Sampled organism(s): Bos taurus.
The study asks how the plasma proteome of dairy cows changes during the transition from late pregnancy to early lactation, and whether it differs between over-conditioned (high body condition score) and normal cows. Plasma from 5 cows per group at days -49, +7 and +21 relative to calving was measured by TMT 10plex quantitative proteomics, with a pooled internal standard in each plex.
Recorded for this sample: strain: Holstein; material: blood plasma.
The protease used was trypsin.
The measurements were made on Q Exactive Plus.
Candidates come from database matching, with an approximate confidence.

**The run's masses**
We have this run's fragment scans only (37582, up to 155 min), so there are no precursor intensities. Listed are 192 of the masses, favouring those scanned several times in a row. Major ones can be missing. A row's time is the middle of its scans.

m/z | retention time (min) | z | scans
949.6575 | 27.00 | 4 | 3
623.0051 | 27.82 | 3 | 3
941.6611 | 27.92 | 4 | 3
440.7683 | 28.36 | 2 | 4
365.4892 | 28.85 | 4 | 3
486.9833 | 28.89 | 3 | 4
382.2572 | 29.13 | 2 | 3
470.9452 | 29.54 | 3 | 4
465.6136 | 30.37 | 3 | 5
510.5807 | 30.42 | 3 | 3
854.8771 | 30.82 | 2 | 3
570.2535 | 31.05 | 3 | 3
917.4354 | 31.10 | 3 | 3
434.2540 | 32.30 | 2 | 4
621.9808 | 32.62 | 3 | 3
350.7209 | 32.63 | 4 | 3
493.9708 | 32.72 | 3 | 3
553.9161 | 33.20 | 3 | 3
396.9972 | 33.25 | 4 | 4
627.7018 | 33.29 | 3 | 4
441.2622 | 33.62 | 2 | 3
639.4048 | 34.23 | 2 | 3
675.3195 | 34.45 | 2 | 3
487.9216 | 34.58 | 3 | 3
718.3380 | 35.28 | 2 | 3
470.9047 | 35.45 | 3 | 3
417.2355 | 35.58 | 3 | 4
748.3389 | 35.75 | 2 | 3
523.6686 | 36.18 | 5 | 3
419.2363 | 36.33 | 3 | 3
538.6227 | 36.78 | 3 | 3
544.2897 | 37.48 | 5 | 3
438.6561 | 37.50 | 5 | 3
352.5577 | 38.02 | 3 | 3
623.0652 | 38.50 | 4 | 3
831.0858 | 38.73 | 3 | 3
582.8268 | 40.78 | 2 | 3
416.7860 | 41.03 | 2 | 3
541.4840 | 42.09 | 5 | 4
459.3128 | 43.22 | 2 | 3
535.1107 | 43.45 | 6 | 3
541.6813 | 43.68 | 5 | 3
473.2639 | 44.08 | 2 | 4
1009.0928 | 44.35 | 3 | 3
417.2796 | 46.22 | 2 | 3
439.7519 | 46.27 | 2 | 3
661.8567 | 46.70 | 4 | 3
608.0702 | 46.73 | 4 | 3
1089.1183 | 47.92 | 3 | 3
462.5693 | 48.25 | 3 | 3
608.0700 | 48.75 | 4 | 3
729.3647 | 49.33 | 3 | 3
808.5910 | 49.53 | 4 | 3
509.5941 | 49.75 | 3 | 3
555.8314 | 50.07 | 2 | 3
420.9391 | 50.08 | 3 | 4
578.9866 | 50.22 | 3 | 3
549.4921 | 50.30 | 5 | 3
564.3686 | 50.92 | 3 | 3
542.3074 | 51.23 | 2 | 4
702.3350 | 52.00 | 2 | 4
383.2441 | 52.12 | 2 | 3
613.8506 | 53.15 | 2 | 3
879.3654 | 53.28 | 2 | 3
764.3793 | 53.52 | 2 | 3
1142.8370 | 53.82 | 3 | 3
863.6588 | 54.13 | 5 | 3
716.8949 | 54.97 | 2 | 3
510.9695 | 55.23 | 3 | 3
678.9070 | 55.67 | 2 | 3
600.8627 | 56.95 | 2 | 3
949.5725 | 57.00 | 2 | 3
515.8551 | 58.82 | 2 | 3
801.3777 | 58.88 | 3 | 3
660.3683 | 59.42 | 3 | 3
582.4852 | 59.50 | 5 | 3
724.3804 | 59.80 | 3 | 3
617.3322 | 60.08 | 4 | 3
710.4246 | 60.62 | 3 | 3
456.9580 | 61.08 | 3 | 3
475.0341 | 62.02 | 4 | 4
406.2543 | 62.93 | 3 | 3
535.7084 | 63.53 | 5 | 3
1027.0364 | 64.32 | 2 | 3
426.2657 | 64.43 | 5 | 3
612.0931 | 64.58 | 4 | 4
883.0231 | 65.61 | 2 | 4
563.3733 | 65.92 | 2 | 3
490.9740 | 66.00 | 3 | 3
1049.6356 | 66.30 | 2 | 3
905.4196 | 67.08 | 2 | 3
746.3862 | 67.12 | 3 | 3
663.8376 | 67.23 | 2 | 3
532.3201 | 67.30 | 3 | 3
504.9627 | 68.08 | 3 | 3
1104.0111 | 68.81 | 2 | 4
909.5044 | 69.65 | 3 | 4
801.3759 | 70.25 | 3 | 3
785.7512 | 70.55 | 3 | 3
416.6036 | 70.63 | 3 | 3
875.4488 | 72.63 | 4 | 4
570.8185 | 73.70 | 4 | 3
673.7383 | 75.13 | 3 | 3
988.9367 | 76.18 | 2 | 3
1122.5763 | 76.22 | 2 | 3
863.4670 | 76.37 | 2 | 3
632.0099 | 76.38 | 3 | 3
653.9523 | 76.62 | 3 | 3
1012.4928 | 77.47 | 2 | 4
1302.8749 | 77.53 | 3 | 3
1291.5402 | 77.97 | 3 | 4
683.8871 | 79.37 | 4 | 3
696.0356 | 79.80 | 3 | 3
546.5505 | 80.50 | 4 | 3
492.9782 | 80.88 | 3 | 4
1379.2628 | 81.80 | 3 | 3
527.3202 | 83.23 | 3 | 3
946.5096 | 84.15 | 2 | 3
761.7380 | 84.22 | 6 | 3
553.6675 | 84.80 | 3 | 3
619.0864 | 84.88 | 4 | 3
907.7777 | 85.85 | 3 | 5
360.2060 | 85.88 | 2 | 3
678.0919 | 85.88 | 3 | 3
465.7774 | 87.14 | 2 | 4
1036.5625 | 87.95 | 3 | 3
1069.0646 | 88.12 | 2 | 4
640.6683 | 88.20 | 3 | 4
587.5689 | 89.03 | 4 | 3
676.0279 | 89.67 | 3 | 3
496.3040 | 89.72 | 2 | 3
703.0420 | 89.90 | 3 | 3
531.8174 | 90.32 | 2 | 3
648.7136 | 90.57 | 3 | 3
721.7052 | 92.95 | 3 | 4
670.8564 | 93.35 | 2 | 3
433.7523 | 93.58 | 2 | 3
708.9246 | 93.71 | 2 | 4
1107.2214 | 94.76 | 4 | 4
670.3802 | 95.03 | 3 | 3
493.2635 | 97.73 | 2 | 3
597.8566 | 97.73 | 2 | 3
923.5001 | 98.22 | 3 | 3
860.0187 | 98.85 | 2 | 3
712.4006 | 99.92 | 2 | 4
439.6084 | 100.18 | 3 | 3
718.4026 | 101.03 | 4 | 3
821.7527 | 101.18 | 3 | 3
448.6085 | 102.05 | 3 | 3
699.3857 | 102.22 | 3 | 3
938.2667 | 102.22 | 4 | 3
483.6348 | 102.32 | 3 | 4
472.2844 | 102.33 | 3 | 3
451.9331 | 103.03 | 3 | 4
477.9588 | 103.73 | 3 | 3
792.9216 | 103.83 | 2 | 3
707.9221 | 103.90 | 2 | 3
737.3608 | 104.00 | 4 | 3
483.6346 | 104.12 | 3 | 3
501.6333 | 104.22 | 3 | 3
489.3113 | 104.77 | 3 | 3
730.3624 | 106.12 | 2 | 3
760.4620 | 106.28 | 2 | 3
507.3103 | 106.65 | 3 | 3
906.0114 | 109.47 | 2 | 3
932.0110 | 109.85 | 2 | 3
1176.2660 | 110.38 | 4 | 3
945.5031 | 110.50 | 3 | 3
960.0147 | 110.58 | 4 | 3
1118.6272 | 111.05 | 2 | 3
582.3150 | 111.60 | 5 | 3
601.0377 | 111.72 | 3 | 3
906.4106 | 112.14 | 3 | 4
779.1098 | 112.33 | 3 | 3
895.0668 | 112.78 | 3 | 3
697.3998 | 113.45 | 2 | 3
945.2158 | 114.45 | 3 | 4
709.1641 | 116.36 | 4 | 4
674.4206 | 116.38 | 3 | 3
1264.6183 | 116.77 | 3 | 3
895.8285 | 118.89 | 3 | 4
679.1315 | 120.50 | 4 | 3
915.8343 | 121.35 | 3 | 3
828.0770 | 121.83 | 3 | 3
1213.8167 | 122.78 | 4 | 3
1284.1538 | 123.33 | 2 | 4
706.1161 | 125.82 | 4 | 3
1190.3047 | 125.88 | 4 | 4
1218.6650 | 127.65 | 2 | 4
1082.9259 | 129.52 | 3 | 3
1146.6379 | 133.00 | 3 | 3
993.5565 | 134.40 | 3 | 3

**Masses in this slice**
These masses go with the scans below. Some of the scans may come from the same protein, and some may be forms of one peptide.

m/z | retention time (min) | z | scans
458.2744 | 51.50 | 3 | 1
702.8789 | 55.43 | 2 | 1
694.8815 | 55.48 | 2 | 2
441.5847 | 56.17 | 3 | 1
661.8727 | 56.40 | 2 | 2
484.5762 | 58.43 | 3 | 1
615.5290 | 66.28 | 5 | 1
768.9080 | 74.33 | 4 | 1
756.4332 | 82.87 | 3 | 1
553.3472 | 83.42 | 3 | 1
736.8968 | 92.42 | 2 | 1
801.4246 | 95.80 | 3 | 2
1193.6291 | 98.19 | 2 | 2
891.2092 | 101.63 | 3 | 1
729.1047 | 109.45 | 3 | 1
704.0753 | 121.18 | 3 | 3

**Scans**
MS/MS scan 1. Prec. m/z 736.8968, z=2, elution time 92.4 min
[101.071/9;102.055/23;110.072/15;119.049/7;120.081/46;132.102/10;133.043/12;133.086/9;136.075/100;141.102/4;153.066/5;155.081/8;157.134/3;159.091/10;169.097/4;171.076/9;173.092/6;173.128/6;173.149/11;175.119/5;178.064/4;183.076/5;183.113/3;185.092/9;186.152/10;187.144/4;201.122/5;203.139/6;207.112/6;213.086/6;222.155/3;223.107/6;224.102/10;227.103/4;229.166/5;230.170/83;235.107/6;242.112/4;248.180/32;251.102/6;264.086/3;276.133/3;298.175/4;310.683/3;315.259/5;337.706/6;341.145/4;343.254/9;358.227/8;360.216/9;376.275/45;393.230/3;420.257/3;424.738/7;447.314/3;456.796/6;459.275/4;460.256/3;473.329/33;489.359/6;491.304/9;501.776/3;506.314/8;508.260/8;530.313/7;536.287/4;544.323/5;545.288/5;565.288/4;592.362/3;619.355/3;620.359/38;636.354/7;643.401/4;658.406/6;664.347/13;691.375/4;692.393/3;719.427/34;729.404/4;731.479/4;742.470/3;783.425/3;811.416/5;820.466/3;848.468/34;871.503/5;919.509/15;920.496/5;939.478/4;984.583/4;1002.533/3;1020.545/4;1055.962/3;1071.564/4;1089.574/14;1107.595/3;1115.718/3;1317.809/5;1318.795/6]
Sequence: (tmt)-LYNVEATSYAL - secure, 99%
Source protein: Complement C3 (C3, Q2UVX4)
What each peak is:
* 102.06 = Imm-E
* 132.10 = y1
* 136.08 = Imm-Y
* 203.14 = y2
* 230.17 = cleaved tag
* 315.26 = a1
* 343.25 = b1
* 506.31 = b2
* 592.36 = a3
* 620.36 = b3
* 719.43 = b4
* 848.47 = b5
* 919.51 = b6
* 1020.55 = b7
* 1089.57 = b8-H2O
* 1107.60 = b8

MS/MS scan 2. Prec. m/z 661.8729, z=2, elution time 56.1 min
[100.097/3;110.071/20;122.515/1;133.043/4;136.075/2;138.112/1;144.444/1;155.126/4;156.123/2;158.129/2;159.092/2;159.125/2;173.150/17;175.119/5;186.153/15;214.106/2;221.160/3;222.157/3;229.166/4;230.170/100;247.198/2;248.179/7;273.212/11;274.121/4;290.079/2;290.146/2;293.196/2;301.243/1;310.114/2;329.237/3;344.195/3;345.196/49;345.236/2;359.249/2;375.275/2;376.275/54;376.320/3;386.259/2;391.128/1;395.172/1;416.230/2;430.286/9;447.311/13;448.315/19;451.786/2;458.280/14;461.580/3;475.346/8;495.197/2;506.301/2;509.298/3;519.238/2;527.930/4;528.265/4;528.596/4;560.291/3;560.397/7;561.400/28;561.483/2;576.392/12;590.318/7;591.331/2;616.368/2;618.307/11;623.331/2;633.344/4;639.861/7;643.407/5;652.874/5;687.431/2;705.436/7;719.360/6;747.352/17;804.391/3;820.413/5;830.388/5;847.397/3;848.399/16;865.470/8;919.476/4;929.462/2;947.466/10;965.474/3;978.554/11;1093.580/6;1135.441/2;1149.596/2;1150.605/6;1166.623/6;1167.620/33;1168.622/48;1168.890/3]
Sequence: (tmt)-DLC(cam)ETVK(tmt) - secure, 99%
Source protein: Complement C3 (C3, Q2UVX4)
What each peak is:
* 133.04 = Imm-C(cam)
* 230.17 = cleaved tag
* 345.20 = b1
* 359.25 = y1-NH3
* 376.28 = y1
* 391.13 = int. C(cam)ET
* 430.29 = a2
* 458.28 = b2
* 475.35 = y2
* 576.39 = y3
* 590.32 = a3
* 618.31 = b3
* 652.87 = precursor-H2O++
* 687.43 = y4-H2O
* 705.44 = y4
* 719.36 = a4
* 747.35 = b4
* 830.39 = b5-H2O
* 848.40 = b5
* 865.47 = y5
* 919.48 = a6
* 929.46 = b6-H2O
* 947.47 = b6
* 978.55 = y6

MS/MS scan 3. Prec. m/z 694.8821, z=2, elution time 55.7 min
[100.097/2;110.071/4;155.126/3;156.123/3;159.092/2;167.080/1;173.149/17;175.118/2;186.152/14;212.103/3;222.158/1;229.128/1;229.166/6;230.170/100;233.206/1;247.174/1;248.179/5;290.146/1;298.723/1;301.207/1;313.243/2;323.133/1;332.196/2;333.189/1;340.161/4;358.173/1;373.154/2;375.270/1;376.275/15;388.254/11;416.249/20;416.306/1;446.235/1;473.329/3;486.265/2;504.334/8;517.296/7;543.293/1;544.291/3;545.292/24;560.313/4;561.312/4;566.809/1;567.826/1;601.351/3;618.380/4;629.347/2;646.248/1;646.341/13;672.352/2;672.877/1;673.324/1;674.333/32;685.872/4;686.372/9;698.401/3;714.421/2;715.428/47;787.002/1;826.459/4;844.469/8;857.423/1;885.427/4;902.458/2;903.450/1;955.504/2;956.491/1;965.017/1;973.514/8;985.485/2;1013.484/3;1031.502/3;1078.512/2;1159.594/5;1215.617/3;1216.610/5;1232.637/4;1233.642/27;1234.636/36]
Sequence: (tmt)-WEEPNQK(tmt) - secure, 99%
Source protein: Complement C3 (C3, Q2UVX4)
What each peak is:
* 159.09 = Imm-W
* 212.10 = int. PN
* 230.17 = cleaved tag
* 340.16 = int. PNQ
* 376.28 = y1
* 388.25 = a1
* 416.25 = b1
* 504.33 = y2
* 517.30 = a2
* 545.29 = b2
* 601.35 = y3-NH3
* 618.38 = y3
* 646.34 = a3
* 674.33 = b3
* 685.87 = precursor-H2O++
* 686.37 = precursor-NH3++
* 698.40 = y4-NH3
* 715.43 = y4
* 826.46 = y5-H2O
* 844.47 = y5
* 885.43 = b5
* 955.50 = y6-H2O
* 956.49 = y6-NH3
* 973.51 = y6
* 1013.48 = b6

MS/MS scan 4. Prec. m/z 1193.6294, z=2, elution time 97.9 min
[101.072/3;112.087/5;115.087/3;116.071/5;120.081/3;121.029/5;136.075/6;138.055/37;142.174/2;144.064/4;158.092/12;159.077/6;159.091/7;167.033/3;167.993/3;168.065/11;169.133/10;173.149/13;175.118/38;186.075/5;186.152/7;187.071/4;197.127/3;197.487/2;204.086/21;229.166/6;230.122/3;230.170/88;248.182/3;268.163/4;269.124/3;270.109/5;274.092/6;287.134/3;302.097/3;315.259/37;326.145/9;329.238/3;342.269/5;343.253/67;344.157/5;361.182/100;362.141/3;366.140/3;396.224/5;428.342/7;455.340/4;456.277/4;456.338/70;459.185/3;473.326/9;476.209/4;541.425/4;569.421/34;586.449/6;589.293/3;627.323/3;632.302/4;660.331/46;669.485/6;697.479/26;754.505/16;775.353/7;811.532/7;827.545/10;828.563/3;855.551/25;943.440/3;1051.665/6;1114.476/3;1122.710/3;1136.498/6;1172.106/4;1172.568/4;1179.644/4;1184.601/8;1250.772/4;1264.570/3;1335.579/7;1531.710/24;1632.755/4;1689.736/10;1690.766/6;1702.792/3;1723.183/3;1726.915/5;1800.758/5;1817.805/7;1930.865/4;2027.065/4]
Sequence: (tmt)-ILLQGTPVAQMTEDAIDGER - secure, 99%
Source protein: Complement C3 (C3, Q2UVX4)
What each peak is:
* 101.07 = Imm-Q
* 112.09 = Imm-R-NH3
* 158.09 = y1-NH3
* 159.08 = int. GT
* 169.13 = int. PV-CO
* 175.12 = y1
* 187.07 = int. DA
* 197.13 = int. PV
* 230.17 = cleaved tag
* 268.16 = int. PVA
* 287.13 = y2-NH3
* 302.10 = int. DGE
* 315.26 = a1
* 343.25 = b1
* 344.16 = y3-NH3
* 361.18 = y3
* 396.22 = int. PVAQ
* 428.34 = a2
* 456.34 = b2
* 459.19 = y4-NH3
* 476.21 = y4
* 541.43 = a3
* 569.42 = b3
* 589.29 = y5
* 660.33 = y6
* 669.49 = a4
* 697.48 = b4
* 754.51 = b5
* 775.35 = y7
* 855.55 = b6
* 1051.67 = b8
* 1122.71 = b9
* 1136.50 = y10
* 1184.60 = precursor-H2O++
* 1250.77 = b10
* 1335.58 = y12
* 1531.71 = y14
* 1632.76 = y15
* 1726.92 = b14
* 1817.81 = y17

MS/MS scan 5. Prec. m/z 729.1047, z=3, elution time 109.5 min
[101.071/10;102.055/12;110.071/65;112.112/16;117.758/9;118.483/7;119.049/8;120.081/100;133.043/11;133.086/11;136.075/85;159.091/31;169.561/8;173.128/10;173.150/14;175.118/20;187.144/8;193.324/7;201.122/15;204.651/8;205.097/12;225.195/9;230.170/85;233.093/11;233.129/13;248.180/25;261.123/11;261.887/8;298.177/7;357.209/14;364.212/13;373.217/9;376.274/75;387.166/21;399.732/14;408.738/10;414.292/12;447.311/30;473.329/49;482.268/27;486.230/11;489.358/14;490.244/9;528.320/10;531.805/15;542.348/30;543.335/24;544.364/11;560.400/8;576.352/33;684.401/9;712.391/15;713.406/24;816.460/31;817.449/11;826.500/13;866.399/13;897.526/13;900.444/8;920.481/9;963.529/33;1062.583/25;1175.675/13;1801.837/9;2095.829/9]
Sequence: (tmt)-DVSLTAFVLIALHEAK(tmt) - secure, 99%
Source protein: Complement C3 (C3, Q2UVX4)
What each peak is:
* 102.06 = Imm-E
* 110.07 = Imm-H
* 120.08 = Imm-F
* 230.17 = cleaved tag
* 357.21 = y4++
* 376.27 = y1
* 447.31 = y2
* 576.35 = y3
* 713.41 = y4
* 816.46 = b6
* 826.50 = y5
* 897.53 = y6
* 963.53 = b7
* 1062.58 = b8
* 1175.68 = b9

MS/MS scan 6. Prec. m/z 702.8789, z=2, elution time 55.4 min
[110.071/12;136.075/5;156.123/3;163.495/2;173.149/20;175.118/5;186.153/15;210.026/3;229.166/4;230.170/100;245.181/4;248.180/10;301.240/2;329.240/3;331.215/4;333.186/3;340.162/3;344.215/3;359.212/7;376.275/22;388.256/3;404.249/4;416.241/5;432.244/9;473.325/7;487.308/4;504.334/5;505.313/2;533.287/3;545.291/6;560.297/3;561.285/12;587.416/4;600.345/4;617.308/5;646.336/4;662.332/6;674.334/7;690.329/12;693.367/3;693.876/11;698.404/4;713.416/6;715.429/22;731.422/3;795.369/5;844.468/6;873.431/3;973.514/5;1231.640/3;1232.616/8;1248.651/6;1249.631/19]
Against scan 3, the neutral mass is about 15.99 Da heavier. The peaks in common include that scan's y1, y2, y4, y5 and y6. Shifted by that mass: that scan's b1 to 432.24, b2 to 561.29, b3 to 690.33.
Sequence: (tmt)-W(ox)EEPNQK(tmt) - probable, 90%
Source protein: Complement C3 (C3, Q2UVX4)
What each peak is:
* 230.17 = cleaved tag
* 340.16 = int. PNQ
* 376.28 = y1
* 404.25 = a1
* 432.24 = b1
* 487.31 = y2-NH3
* 504.33 = y2
* 533.29 = a2
* 561.29 = b2
* 662.33 = a3
* 690.33 = b3
* 693.88 = precursor-H2O++
* 698.40 = y4-NH3
* 715.43 = y4
* 844.47 = y5
* 973.51 = y6

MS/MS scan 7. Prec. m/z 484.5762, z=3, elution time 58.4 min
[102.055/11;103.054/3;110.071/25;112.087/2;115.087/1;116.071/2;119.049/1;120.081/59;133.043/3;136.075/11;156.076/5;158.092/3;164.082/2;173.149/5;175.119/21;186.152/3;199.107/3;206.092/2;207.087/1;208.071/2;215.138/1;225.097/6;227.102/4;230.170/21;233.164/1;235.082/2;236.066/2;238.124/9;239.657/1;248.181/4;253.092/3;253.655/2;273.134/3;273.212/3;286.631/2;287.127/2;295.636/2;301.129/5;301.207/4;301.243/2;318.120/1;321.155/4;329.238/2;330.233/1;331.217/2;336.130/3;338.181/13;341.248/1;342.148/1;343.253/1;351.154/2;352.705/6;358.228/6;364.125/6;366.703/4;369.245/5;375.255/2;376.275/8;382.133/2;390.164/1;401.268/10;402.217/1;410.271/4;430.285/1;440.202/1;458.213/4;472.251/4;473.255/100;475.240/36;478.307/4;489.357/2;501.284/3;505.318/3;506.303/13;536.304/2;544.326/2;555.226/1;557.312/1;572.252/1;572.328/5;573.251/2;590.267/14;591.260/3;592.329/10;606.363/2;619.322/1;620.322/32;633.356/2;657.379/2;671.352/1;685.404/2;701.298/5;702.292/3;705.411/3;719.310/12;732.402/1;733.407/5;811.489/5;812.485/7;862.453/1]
Sequence: (tmt)-AGDFLEN(deam)HYR - secure, 99%
Source protein: Complement C3 (C3, Q2UVX4)
What each peak is:
* 102.06 = Imm-E
* 110.07 = Imm-H
* 112.09 = Imm-R-NH3
* 120.08 = Imm-F
* 136.08 = Imm-Y
* 158.09 = y1-NH3
* 175.12 = y1
* 225.10 = int. N(deam)H-CO
* 230.17 = cleaved tag
* 238.12 = y3++
* 253.09 = int. N(deam)H
* 273.13 = int. HY-CO
* 273.21 = a1
* 287.13 = y4-NH3++
* 295.64 = y4++
* 301.13 = int. HY
* 301.21 = b1
* 321.16 = y2-NH3
* 330.23 = a2
* 338.18 = y2
* 351.15 = y5-H2O++
* 358.23 = b2
* 364.13 = int. EN(deam)H-H2O
* 382.13 = int. EN(deam)H
* 458.21 = y3-NH3
* 473.26 = b3
* 475.24 = y3
* 572.25 = y4-H2O
* 590.27 = y4
* 592.33 = a4
* 620.32 = b4
* 701.30 = y5-H2O
* 705.41 = a5
* 719.31 = y5
* 733.41 = b5
* 862.45 = b6

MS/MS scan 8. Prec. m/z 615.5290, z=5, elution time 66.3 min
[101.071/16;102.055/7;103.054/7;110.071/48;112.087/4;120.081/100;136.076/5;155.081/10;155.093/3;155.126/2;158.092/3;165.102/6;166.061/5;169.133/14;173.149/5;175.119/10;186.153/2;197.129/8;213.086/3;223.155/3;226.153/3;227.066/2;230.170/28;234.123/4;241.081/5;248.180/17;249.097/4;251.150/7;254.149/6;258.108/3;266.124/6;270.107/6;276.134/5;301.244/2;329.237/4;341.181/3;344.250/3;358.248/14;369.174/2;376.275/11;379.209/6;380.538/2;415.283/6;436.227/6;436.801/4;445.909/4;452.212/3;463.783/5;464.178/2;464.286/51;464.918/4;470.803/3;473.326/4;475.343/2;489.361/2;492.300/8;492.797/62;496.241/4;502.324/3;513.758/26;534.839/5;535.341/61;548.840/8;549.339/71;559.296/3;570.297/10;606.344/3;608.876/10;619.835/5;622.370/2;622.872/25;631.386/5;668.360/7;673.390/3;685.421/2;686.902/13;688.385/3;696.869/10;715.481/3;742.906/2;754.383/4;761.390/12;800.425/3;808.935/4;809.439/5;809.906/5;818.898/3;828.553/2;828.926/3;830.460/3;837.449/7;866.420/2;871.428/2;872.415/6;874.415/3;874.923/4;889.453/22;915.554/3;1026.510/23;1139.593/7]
Sequence: (tmt)-QK(tmt)PDGIFQEDGPVIHQEM(ox)IGGFR selected as M+1 - probable, 90%; or (tmt)-QK(tmt)PDGIFQEDGPVIH(ox)QEMIGGFR selected as M+1 - outside chance, 5%
The fragments leave the site open.
Source protein: Complement C3 (C3, Q2UVX4)
What each peak is for the first candidate:
* 101.07 = Imm-Q
* 102.06 = Imm-E
* 110.07 = Imm-H
* 112.09 = Imm-R-NH3
* 120.08 = Imm-F
* 155.08 = int. GP
* 158.09 = y1-NH3
* 169.13 = int. PV-CO
* 175.12 = y1
* 197.13 = int. PV
* 213.09 = int. PD
* 223.16 = int. IH-CO
* 230.17 = cleaved tag
* 251.15 = int. IH
* 254.15 = int. GPV
* 258.11 = int. QE
* 266.12 = int. HQ
* 270.11 = int. PDG
* 276.13 = int. FQ
* 358.25 = b2++
* 369.17 = int. DGPV
* 379.21 = y3
* 436.23 = y4
* 464.29 = b4++
* 492.80 = b5++
* 549.34 = b6++
* 622.87 = b7++
* 686.90 = b8++
* 715.48 = b2
* 742.91 = b9-NH3++
* 761.39 = y7-CH4SO
* 800.43 = b10-NH3++
* 808.94 = b10++
* 809.44 = b10++ 13C
* 828.93 = b11-NH3++
* 837.45 = b11++
* 889.45 = y8-CH4SO
* 1026.51 = y9-CH4SO
* 1139.59 = y10-CH4SO

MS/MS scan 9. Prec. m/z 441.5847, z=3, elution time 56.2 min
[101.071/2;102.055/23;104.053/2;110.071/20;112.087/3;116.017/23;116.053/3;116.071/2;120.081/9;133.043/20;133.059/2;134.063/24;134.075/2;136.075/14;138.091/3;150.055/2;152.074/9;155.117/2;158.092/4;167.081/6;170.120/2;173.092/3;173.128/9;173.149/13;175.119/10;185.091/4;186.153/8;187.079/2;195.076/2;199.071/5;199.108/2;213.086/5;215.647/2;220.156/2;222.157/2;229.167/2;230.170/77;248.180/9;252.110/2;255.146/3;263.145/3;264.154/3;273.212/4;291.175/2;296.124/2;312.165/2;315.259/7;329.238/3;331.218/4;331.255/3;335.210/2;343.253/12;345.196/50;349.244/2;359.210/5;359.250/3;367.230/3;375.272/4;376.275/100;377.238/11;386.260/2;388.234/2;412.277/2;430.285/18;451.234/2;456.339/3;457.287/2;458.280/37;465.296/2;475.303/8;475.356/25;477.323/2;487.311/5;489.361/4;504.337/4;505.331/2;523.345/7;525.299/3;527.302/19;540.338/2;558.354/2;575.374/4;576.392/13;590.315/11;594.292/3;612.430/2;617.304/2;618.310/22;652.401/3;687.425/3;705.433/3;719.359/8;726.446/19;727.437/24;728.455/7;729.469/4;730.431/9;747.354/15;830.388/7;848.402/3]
Same neutral mass as scan 2, at another charge and at about the same time. Shared peaks include scan 2's b1, b2, b3, b4, b5, y1, y3 and y4.
Sequence: (tmt)-DLC(cam)ETVK(tmt) - secure, 98%
Source protein: Complement C3 (C3, Q2UVX4)
What each peak is:
* 102.06 = Imm-E
* 133.04 = Imm-C(cam)
* 230.17 = cleaved tag
* 345.20 = b1
* 359.25 = y1-NH3
* 376.28 = y1
* 430.29 = a2
* 458.28 = b2
* 576.39 = y3
* 590.32 = a3
* 618.31 = b3
* 687.43 = y4-H2O
* 705.43 = y4
* 719.36 = a4
* 747.35 = b4
* 830.39 = b5-H2O
* 848.40 = b5

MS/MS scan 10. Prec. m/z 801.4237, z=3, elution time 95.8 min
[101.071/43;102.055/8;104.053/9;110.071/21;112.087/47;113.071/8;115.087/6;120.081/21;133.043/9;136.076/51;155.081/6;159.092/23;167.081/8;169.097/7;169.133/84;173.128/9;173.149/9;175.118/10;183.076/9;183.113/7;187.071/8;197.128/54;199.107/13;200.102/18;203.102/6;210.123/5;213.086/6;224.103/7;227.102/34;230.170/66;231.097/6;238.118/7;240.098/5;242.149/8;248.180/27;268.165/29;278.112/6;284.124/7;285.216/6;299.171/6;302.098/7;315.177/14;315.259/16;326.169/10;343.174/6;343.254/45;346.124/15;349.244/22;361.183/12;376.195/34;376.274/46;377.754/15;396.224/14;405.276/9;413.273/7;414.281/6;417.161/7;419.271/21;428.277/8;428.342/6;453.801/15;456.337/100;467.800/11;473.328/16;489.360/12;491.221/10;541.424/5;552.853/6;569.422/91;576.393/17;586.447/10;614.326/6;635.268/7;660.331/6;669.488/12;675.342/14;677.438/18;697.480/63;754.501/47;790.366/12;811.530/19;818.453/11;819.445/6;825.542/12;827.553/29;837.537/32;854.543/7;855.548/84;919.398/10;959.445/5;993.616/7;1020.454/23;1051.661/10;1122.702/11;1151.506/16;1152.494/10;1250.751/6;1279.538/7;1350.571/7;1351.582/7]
Relative to scan 4, the neutral mass is about 16.01 Da heavier. Recurring here: scan 4's b4, b5, b6, b8, b9, y1, y3 and y6. Shifted by that mass: that scan's y12 to 1351.58.
Sequence: (tmt)-ILLQGTPVAQM(ox)TEDAIDGER - probable, 90%
Source protein: Complement C3 (C3, Q2UVX4)
What each peak is:
* 101.07 = Imm-Q
* 102.06 = Imm-E
* 104.05 = Imm-M
* 112.09 = Imm-R-NH3
* 175.12 = y1
* 230.17 = cleaved tag
* 268.17 = int. PVA
* 299.17 = int. LQG
* 302.10 = int. DGE
* 315.26 = a1
* 343.17 = y3-H2O
* 343.25 = b1
* 346.12 = int. TED
* 361.18 = y3
* 396.22 = int. PVAQ
* 417.16 = int. TEDA
* 428.34 = a2
* 456.34 = b2
* 541.42 = a3
* 569.42 = b3
* 660.33 = y6
* 669.49 = a4
* 697.48 = b4
* 754.50 = b5
* 827.55 = a6
* 837.54 = b6-H2O
* 855.55 = b6
* 1051.66 = b8
* 1122.70 = b9
* 1351.58 = y12

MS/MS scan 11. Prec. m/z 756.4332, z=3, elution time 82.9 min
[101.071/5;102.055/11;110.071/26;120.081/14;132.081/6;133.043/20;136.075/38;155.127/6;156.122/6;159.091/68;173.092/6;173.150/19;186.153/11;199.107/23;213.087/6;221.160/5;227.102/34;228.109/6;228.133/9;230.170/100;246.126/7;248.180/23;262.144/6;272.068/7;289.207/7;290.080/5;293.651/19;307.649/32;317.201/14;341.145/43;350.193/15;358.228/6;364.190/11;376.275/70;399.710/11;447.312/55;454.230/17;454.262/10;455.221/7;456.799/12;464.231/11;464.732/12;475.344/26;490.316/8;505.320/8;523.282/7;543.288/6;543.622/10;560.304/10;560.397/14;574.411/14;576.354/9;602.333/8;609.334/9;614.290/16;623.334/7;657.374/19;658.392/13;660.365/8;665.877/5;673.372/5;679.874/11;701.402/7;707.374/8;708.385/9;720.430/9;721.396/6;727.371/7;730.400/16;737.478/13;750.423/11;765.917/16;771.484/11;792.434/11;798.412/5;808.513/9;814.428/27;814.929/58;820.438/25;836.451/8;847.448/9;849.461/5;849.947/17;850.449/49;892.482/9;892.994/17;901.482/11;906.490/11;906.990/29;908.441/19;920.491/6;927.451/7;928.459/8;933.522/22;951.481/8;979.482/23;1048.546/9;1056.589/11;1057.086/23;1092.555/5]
Sequence: (tmt)-QYRPPSTWLTAYVVK(tmt) - secure, 99%
Source protein: Complement C3 (C3, Q2UVX4)
What each peak is:
* 101.07 = Imm-Q
* 136.08 = Imm-Y
* 159.09 = Imm-W
* 230.17 = cleaved tag
* 358.23 = b1
* 376.28 = y1
* 475.34 = y2
* 574.41 = y3
* 623.33 = b8++
* 660.37 = b3-NH3
* 679.87 = b9++
* 721.40 = b10-H2O++
* 730.40 = b10++
* 737.48 = y4
* 765.92 = b11++
* 808.51 = y5
* 847.45 = b12++

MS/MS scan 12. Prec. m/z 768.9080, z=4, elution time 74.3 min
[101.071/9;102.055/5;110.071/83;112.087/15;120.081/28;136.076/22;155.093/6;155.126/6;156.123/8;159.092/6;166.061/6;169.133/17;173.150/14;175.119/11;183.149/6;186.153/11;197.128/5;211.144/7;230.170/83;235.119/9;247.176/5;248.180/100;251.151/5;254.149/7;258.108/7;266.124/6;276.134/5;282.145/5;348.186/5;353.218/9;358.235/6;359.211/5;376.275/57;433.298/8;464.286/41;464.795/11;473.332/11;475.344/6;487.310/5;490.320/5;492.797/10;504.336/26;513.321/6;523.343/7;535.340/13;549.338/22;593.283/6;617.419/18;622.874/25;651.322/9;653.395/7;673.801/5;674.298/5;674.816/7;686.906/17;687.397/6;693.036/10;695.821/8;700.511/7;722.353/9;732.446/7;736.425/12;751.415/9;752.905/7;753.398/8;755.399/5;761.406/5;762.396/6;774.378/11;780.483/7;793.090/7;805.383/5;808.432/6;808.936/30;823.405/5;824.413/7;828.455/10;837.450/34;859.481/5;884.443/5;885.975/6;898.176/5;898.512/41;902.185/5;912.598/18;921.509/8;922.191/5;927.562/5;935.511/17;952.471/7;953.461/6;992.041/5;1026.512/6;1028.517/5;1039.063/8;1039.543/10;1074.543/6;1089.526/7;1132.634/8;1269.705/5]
Sequence: (tmt)-QK(tmt)PDGIFQEDGPVIHQEM(ox)IGGFR - secure, 99%
Source protein: Complement C3 (C3, Q2UVX4)
What each peak is:
* 101.07 = Imm-Q
* 102.06 = Imm-E
* 110.07 = Imm-H
* 112.09 = Imm-R-NH3
* 120.08 = Imm-F
* 175.12 = y1
* 230.17 = cleaved tag
* 254.15 = int. GPV
* 464.29 = b4++
* 492.80 = b5++
* 549.34 = b6++
* 622.87 = b7++
* 686.91 = b8++
* 751.42 = b9++
* 752.91 = precursor-CH4SO++++
* 793.09 = b17+++
* 808.94 = b10++
* 837.45 = b11++
* 885.98 = b12++
* 927.56 = b4
* 935.51 = b13++
* 953.46 = y8
* 992.04 = b14++
* 1026.51 = y9-CH4SO

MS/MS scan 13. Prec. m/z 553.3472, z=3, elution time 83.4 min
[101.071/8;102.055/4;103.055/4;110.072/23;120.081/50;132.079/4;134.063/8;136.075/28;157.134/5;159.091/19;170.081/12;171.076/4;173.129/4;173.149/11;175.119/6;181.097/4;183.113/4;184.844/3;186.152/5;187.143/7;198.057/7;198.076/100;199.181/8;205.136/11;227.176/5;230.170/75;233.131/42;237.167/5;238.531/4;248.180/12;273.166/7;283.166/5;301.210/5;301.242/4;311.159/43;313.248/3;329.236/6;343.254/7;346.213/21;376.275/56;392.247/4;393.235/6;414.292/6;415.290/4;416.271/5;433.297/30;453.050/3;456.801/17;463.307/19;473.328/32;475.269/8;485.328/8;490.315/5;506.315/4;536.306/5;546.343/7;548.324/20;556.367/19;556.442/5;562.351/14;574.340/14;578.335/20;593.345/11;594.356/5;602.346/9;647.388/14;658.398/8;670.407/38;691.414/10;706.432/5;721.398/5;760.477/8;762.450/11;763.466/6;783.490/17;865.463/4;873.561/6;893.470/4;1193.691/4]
Sequence: (tmt)-ALAANLIAIDSK(tmt) - secure, 99%
Source protein: Complement C3 (C3, Q2UVX4)
What each peak is:
* 230.17 = cleaved tag
* 301.21 = b1
* 346.21 = y4++
* 376.28 = y1
* 414.29 = b2
* 463.31 = y2
* 485.33 = b3
* 556.37 = b4
* 578.34 = y3
* 670.41 = b5
* 691.41 = y4
* 762.45 = y5
* 783.49 = b6

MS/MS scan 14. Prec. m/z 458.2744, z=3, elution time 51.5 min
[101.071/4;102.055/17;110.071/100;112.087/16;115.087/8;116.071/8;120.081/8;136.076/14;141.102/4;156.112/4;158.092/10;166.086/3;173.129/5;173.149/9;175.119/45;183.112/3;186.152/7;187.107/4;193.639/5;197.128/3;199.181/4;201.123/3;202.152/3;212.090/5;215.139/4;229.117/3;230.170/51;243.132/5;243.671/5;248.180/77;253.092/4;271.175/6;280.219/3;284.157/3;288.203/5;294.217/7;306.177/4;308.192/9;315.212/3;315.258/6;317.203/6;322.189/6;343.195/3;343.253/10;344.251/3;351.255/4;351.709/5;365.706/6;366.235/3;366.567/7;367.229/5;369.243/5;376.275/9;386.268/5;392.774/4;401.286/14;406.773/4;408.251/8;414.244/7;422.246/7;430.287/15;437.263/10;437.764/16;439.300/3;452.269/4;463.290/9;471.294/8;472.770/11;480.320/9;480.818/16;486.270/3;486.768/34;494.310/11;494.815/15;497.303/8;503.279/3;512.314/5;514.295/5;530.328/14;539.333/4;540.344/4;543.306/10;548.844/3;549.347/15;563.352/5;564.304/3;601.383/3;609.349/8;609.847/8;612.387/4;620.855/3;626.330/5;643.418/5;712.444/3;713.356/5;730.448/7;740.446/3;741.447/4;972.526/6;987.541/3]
Sequence: (tmt)-RQESLELIR - secure, 99%
Source protein: Complement C3 (C3, Q2UVX4)
What each peak is:
* 101.07 = Imm-Q
* 102.06 = Imm-E
* 112.09 = Imm-R-NH3
* 158.09 = y1-NH3
* 175.12 = y1
* 193.64 = b1++
* 230.17 = cleaved tag
* 271.18 = y2-NH3
* 288.20 = y2
* 322.19 = b3++
* 365.71 = b4++
* 386.27 = b1
* 401.29 = y3
* 422.25 = b5++
* 452.27 = precursor-H2O+++
* 486.77 = b6++
* 497.30 = b2-NH3
* 512.31 = y4-H2O
* 530.33 = y4
* 543.31 = b7++
* 643.42 = y5
* 730.45 = y6
* 972.53 = b6
* 987.54 = y8

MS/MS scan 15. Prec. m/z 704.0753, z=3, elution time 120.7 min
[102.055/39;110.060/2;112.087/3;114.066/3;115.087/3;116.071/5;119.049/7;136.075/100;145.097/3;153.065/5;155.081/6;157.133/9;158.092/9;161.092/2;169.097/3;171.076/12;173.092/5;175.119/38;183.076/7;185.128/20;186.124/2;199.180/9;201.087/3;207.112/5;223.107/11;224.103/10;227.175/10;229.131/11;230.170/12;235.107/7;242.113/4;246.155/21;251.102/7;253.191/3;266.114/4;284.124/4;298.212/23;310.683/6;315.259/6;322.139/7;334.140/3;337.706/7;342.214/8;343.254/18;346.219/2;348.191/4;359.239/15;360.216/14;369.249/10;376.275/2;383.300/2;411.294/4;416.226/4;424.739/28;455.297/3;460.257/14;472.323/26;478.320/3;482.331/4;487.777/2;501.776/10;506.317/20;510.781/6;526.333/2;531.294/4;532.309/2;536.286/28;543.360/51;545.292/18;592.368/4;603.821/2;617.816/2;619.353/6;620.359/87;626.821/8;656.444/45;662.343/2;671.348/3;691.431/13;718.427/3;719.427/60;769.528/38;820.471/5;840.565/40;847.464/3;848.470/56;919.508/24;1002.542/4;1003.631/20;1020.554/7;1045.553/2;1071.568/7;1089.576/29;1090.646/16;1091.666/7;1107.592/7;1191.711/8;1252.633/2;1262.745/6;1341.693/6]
Relative to scan 1, this peptide measures about 637.43 Da heavier. Recurring here: that scan's b1, b2, b3, b4, b5, b6, b7 and b8. Moved by the same mass: scan 1's y1 to 769.53 (y7 here), y2 to 840.57 (y8 here).
Sequence: (tmt)-LYNVEATSYALLALLAR - secure, 99%
Source protein: Complement C3 (C3, Q2UVX4)
What each peak is:
* 102.06 = Imm-E
* 112.09 = Imm-R-NH3
* 136.08 = Imm-Y
* 145.10 = int. AT-CO
* 155.08 = int. AT-H2O
* 157.13 = int. AL-CO
* 158.09 = y1-NH3
* 173.09 = int. AT
* 175.12 = y1
* 183.08 = int. EA-H2O
* 185.13 = int. AL
* 199.18 = int. LL-CO
* 201.09 = int. EA
* 207.11 = int. YA-CO
* 223.11 = int. SY-CO
* 227.18 = int. LL
* 229.13 = y2-NH3
* 230.17 = cleaved tag
* 235.11 = int. YA
* 246.16 = y2
* 251.10 = int. SY
* 298.21 = int. ALL
* 315.26 = a1
* 322.14 = int. SYA
* 342.21 = y3-NH3
* 343.25 = b1
* 348.19 = int. YAL
* 359.24 = y3
* 369.25 = int. ALLA
* 411.29 = int. LLAL
* 455.30 = y4-NH3
* 472.32 = y4
* 478.32 = a2
* 506.32 = b2
* 526.33 = y5-NH3
* 543.36 = y5
* 592.37 = a3
* 620.36 = b3
* 656.44 = y6
* 691.43 = a4
* 719.43 = b4
* 769.53 = y7
* 820.47 = a5
* 840.57 = y8
* 848.47 = b5
* 919.51 = b6
* 1002.54 = b7-H2O
* 1003.63 = y9
* 1020.55 = b7
* 1089.58 = b8-H2O
* 1107.59 = b8
* 1191.71 = y11
* 1252.63 = b9-H2O
* 1262.75 = y12
* 1341.69 = b10

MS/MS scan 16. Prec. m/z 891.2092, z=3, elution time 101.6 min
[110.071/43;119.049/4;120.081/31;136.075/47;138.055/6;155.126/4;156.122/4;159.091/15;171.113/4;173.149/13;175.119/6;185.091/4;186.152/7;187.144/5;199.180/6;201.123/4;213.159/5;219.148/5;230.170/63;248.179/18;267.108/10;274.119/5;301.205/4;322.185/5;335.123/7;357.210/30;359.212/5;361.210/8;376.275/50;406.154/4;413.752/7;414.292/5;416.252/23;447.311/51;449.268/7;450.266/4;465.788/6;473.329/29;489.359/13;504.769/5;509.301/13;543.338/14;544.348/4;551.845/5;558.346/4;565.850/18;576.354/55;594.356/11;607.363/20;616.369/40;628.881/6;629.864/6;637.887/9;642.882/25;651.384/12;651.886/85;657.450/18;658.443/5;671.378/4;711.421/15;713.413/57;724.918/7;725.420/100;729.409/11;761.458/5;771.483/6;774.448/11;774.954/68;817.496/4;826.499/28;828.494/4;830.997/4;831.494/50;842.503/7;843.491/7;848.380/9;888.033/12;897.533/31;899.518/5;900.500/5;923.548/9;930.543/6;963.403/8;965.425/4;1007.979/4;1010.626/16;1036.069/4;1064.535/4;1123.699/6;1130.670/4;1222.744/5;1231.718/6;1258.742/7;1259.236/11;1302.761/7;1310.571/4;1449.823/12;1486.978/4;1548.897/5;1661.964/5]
Relative to scan 5, the neutral mass is about 486.31 Da heavier. Recurring here: scan 5's y1, y2, y3, y4, y4++, y5 and y6. Moved by the same mass: that scan's b6 to 1302.76 (b8 here), b7 to 1449.82 (b9 here), b8 to 1548.90 (b10 here).
Sequence: (tmt)-EK(tmt)DVSLTAFVLIALHEAK(tmt) - secure, 99%
Source protein: Complement C3 (C3, Q2UVX4)
What each peak is:
* 110.07 = Imm-H
* 120.08 = Imm-F
* 201.12 = int. SL
* 213.16 = int. VL
* 230.17 = cleaved tag
* 267.11 = int. HE
* 322.19 = int. ALH
* 357.21 = y4++
* 359.21 = b1
* 376.28 = y1
* 413.75 = y5++
* 416.25 = b3++
* 447.31 = y2
* 449.27 = y6++
* 465.79 = b4++
* 509.30 = b5++
* 558.35 = y3-H2O
* 565.85 = b6++
* 576.35 = y3
* 607.36 = b7-H2O++
* 616.37 = b7++
* 642.88 = b8-H2O++
* 651.89 = b8++
* 713.41 = y4
* 725.42 = b9++
* 774.95 = b10++
* 826.50 = y5
* 831.49 = b3
* 888.03 = b12++
* 897.53 = y6
* 923.55 = b13++
* 1010.63 = y7
* 1123.70 = y8
* 1130.67 = b6
* 1231.72 = b7
* 1302.76 = b8
* 1449.82 = b9
* 1548.90 = b10

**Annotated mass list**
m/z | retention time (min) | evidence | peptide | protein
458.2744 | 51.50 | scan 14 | (tmt)-RQESLELIR | C3
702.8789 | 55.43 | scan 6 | (tmt)-W(ox)EEPNQK(tmt) | C3
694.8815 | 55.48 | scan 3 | (tmt)-WEEPNQK(tmt) | C3
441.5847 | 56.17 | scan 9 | (tmt)-DLC(cam)ETVK(tmt) | C3
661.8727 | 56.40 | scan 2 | (tmt)-DLC(cam)ETVK(tmt) | C3
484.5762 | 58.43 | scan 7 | (tmt)-AGDFLEN(deam)HYR | C3
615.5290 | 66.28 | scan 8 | (tmt)-QK(tmt)PDGIFQEDGPVIHQEM(ox)IGGFR selected as M+1 (site uncertain) | C3
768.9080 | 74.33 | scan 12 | (tmt)-QK(tmt)PDGIFQEDGPVIHQEM(ox)IGGFR | C3
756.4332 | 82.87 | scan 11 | (tmt)-QYRPPSTWLTAYVVK(tmt) | C3
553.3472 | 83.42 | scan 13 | (tmt)-ALAANLIAIDSK(tmt) | C3
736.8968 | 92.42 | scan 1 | (tmt)-LYNVEATSYAL | C3
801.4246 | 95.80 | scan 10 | (tmt)-ILLQGTPVAQM(ox)TEDAIDGER | C3
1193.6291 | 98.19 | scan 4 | (tmt)-ILLQGTPVAQMTEDAIDGER | C3
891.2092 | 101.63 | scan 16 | (tmt)-EK(tmt)DVSLTAFVLIALHEAK(tmt) | C3
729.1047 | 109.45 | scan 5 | (tmt)-DVSLTAFVLIALHEAK(tmt) | C3
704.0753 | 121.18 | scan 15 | (tmt)-LYNVEATSYALLALLAR | C3

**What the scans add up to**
- Scans 1, 2, 3, 4, 5, 6, 7, 8, 9, 10, 11, 12, 13, 14, 15 and 16: 12 peptides of Complement C3 (C3, Q2UVX4). These scans cover residues 979-998, 1041-1049, 1069-1083, 1086-1104, 1111-1133, 1137-1154, 1171-1180 and 1219-1242 of its 1661 residues.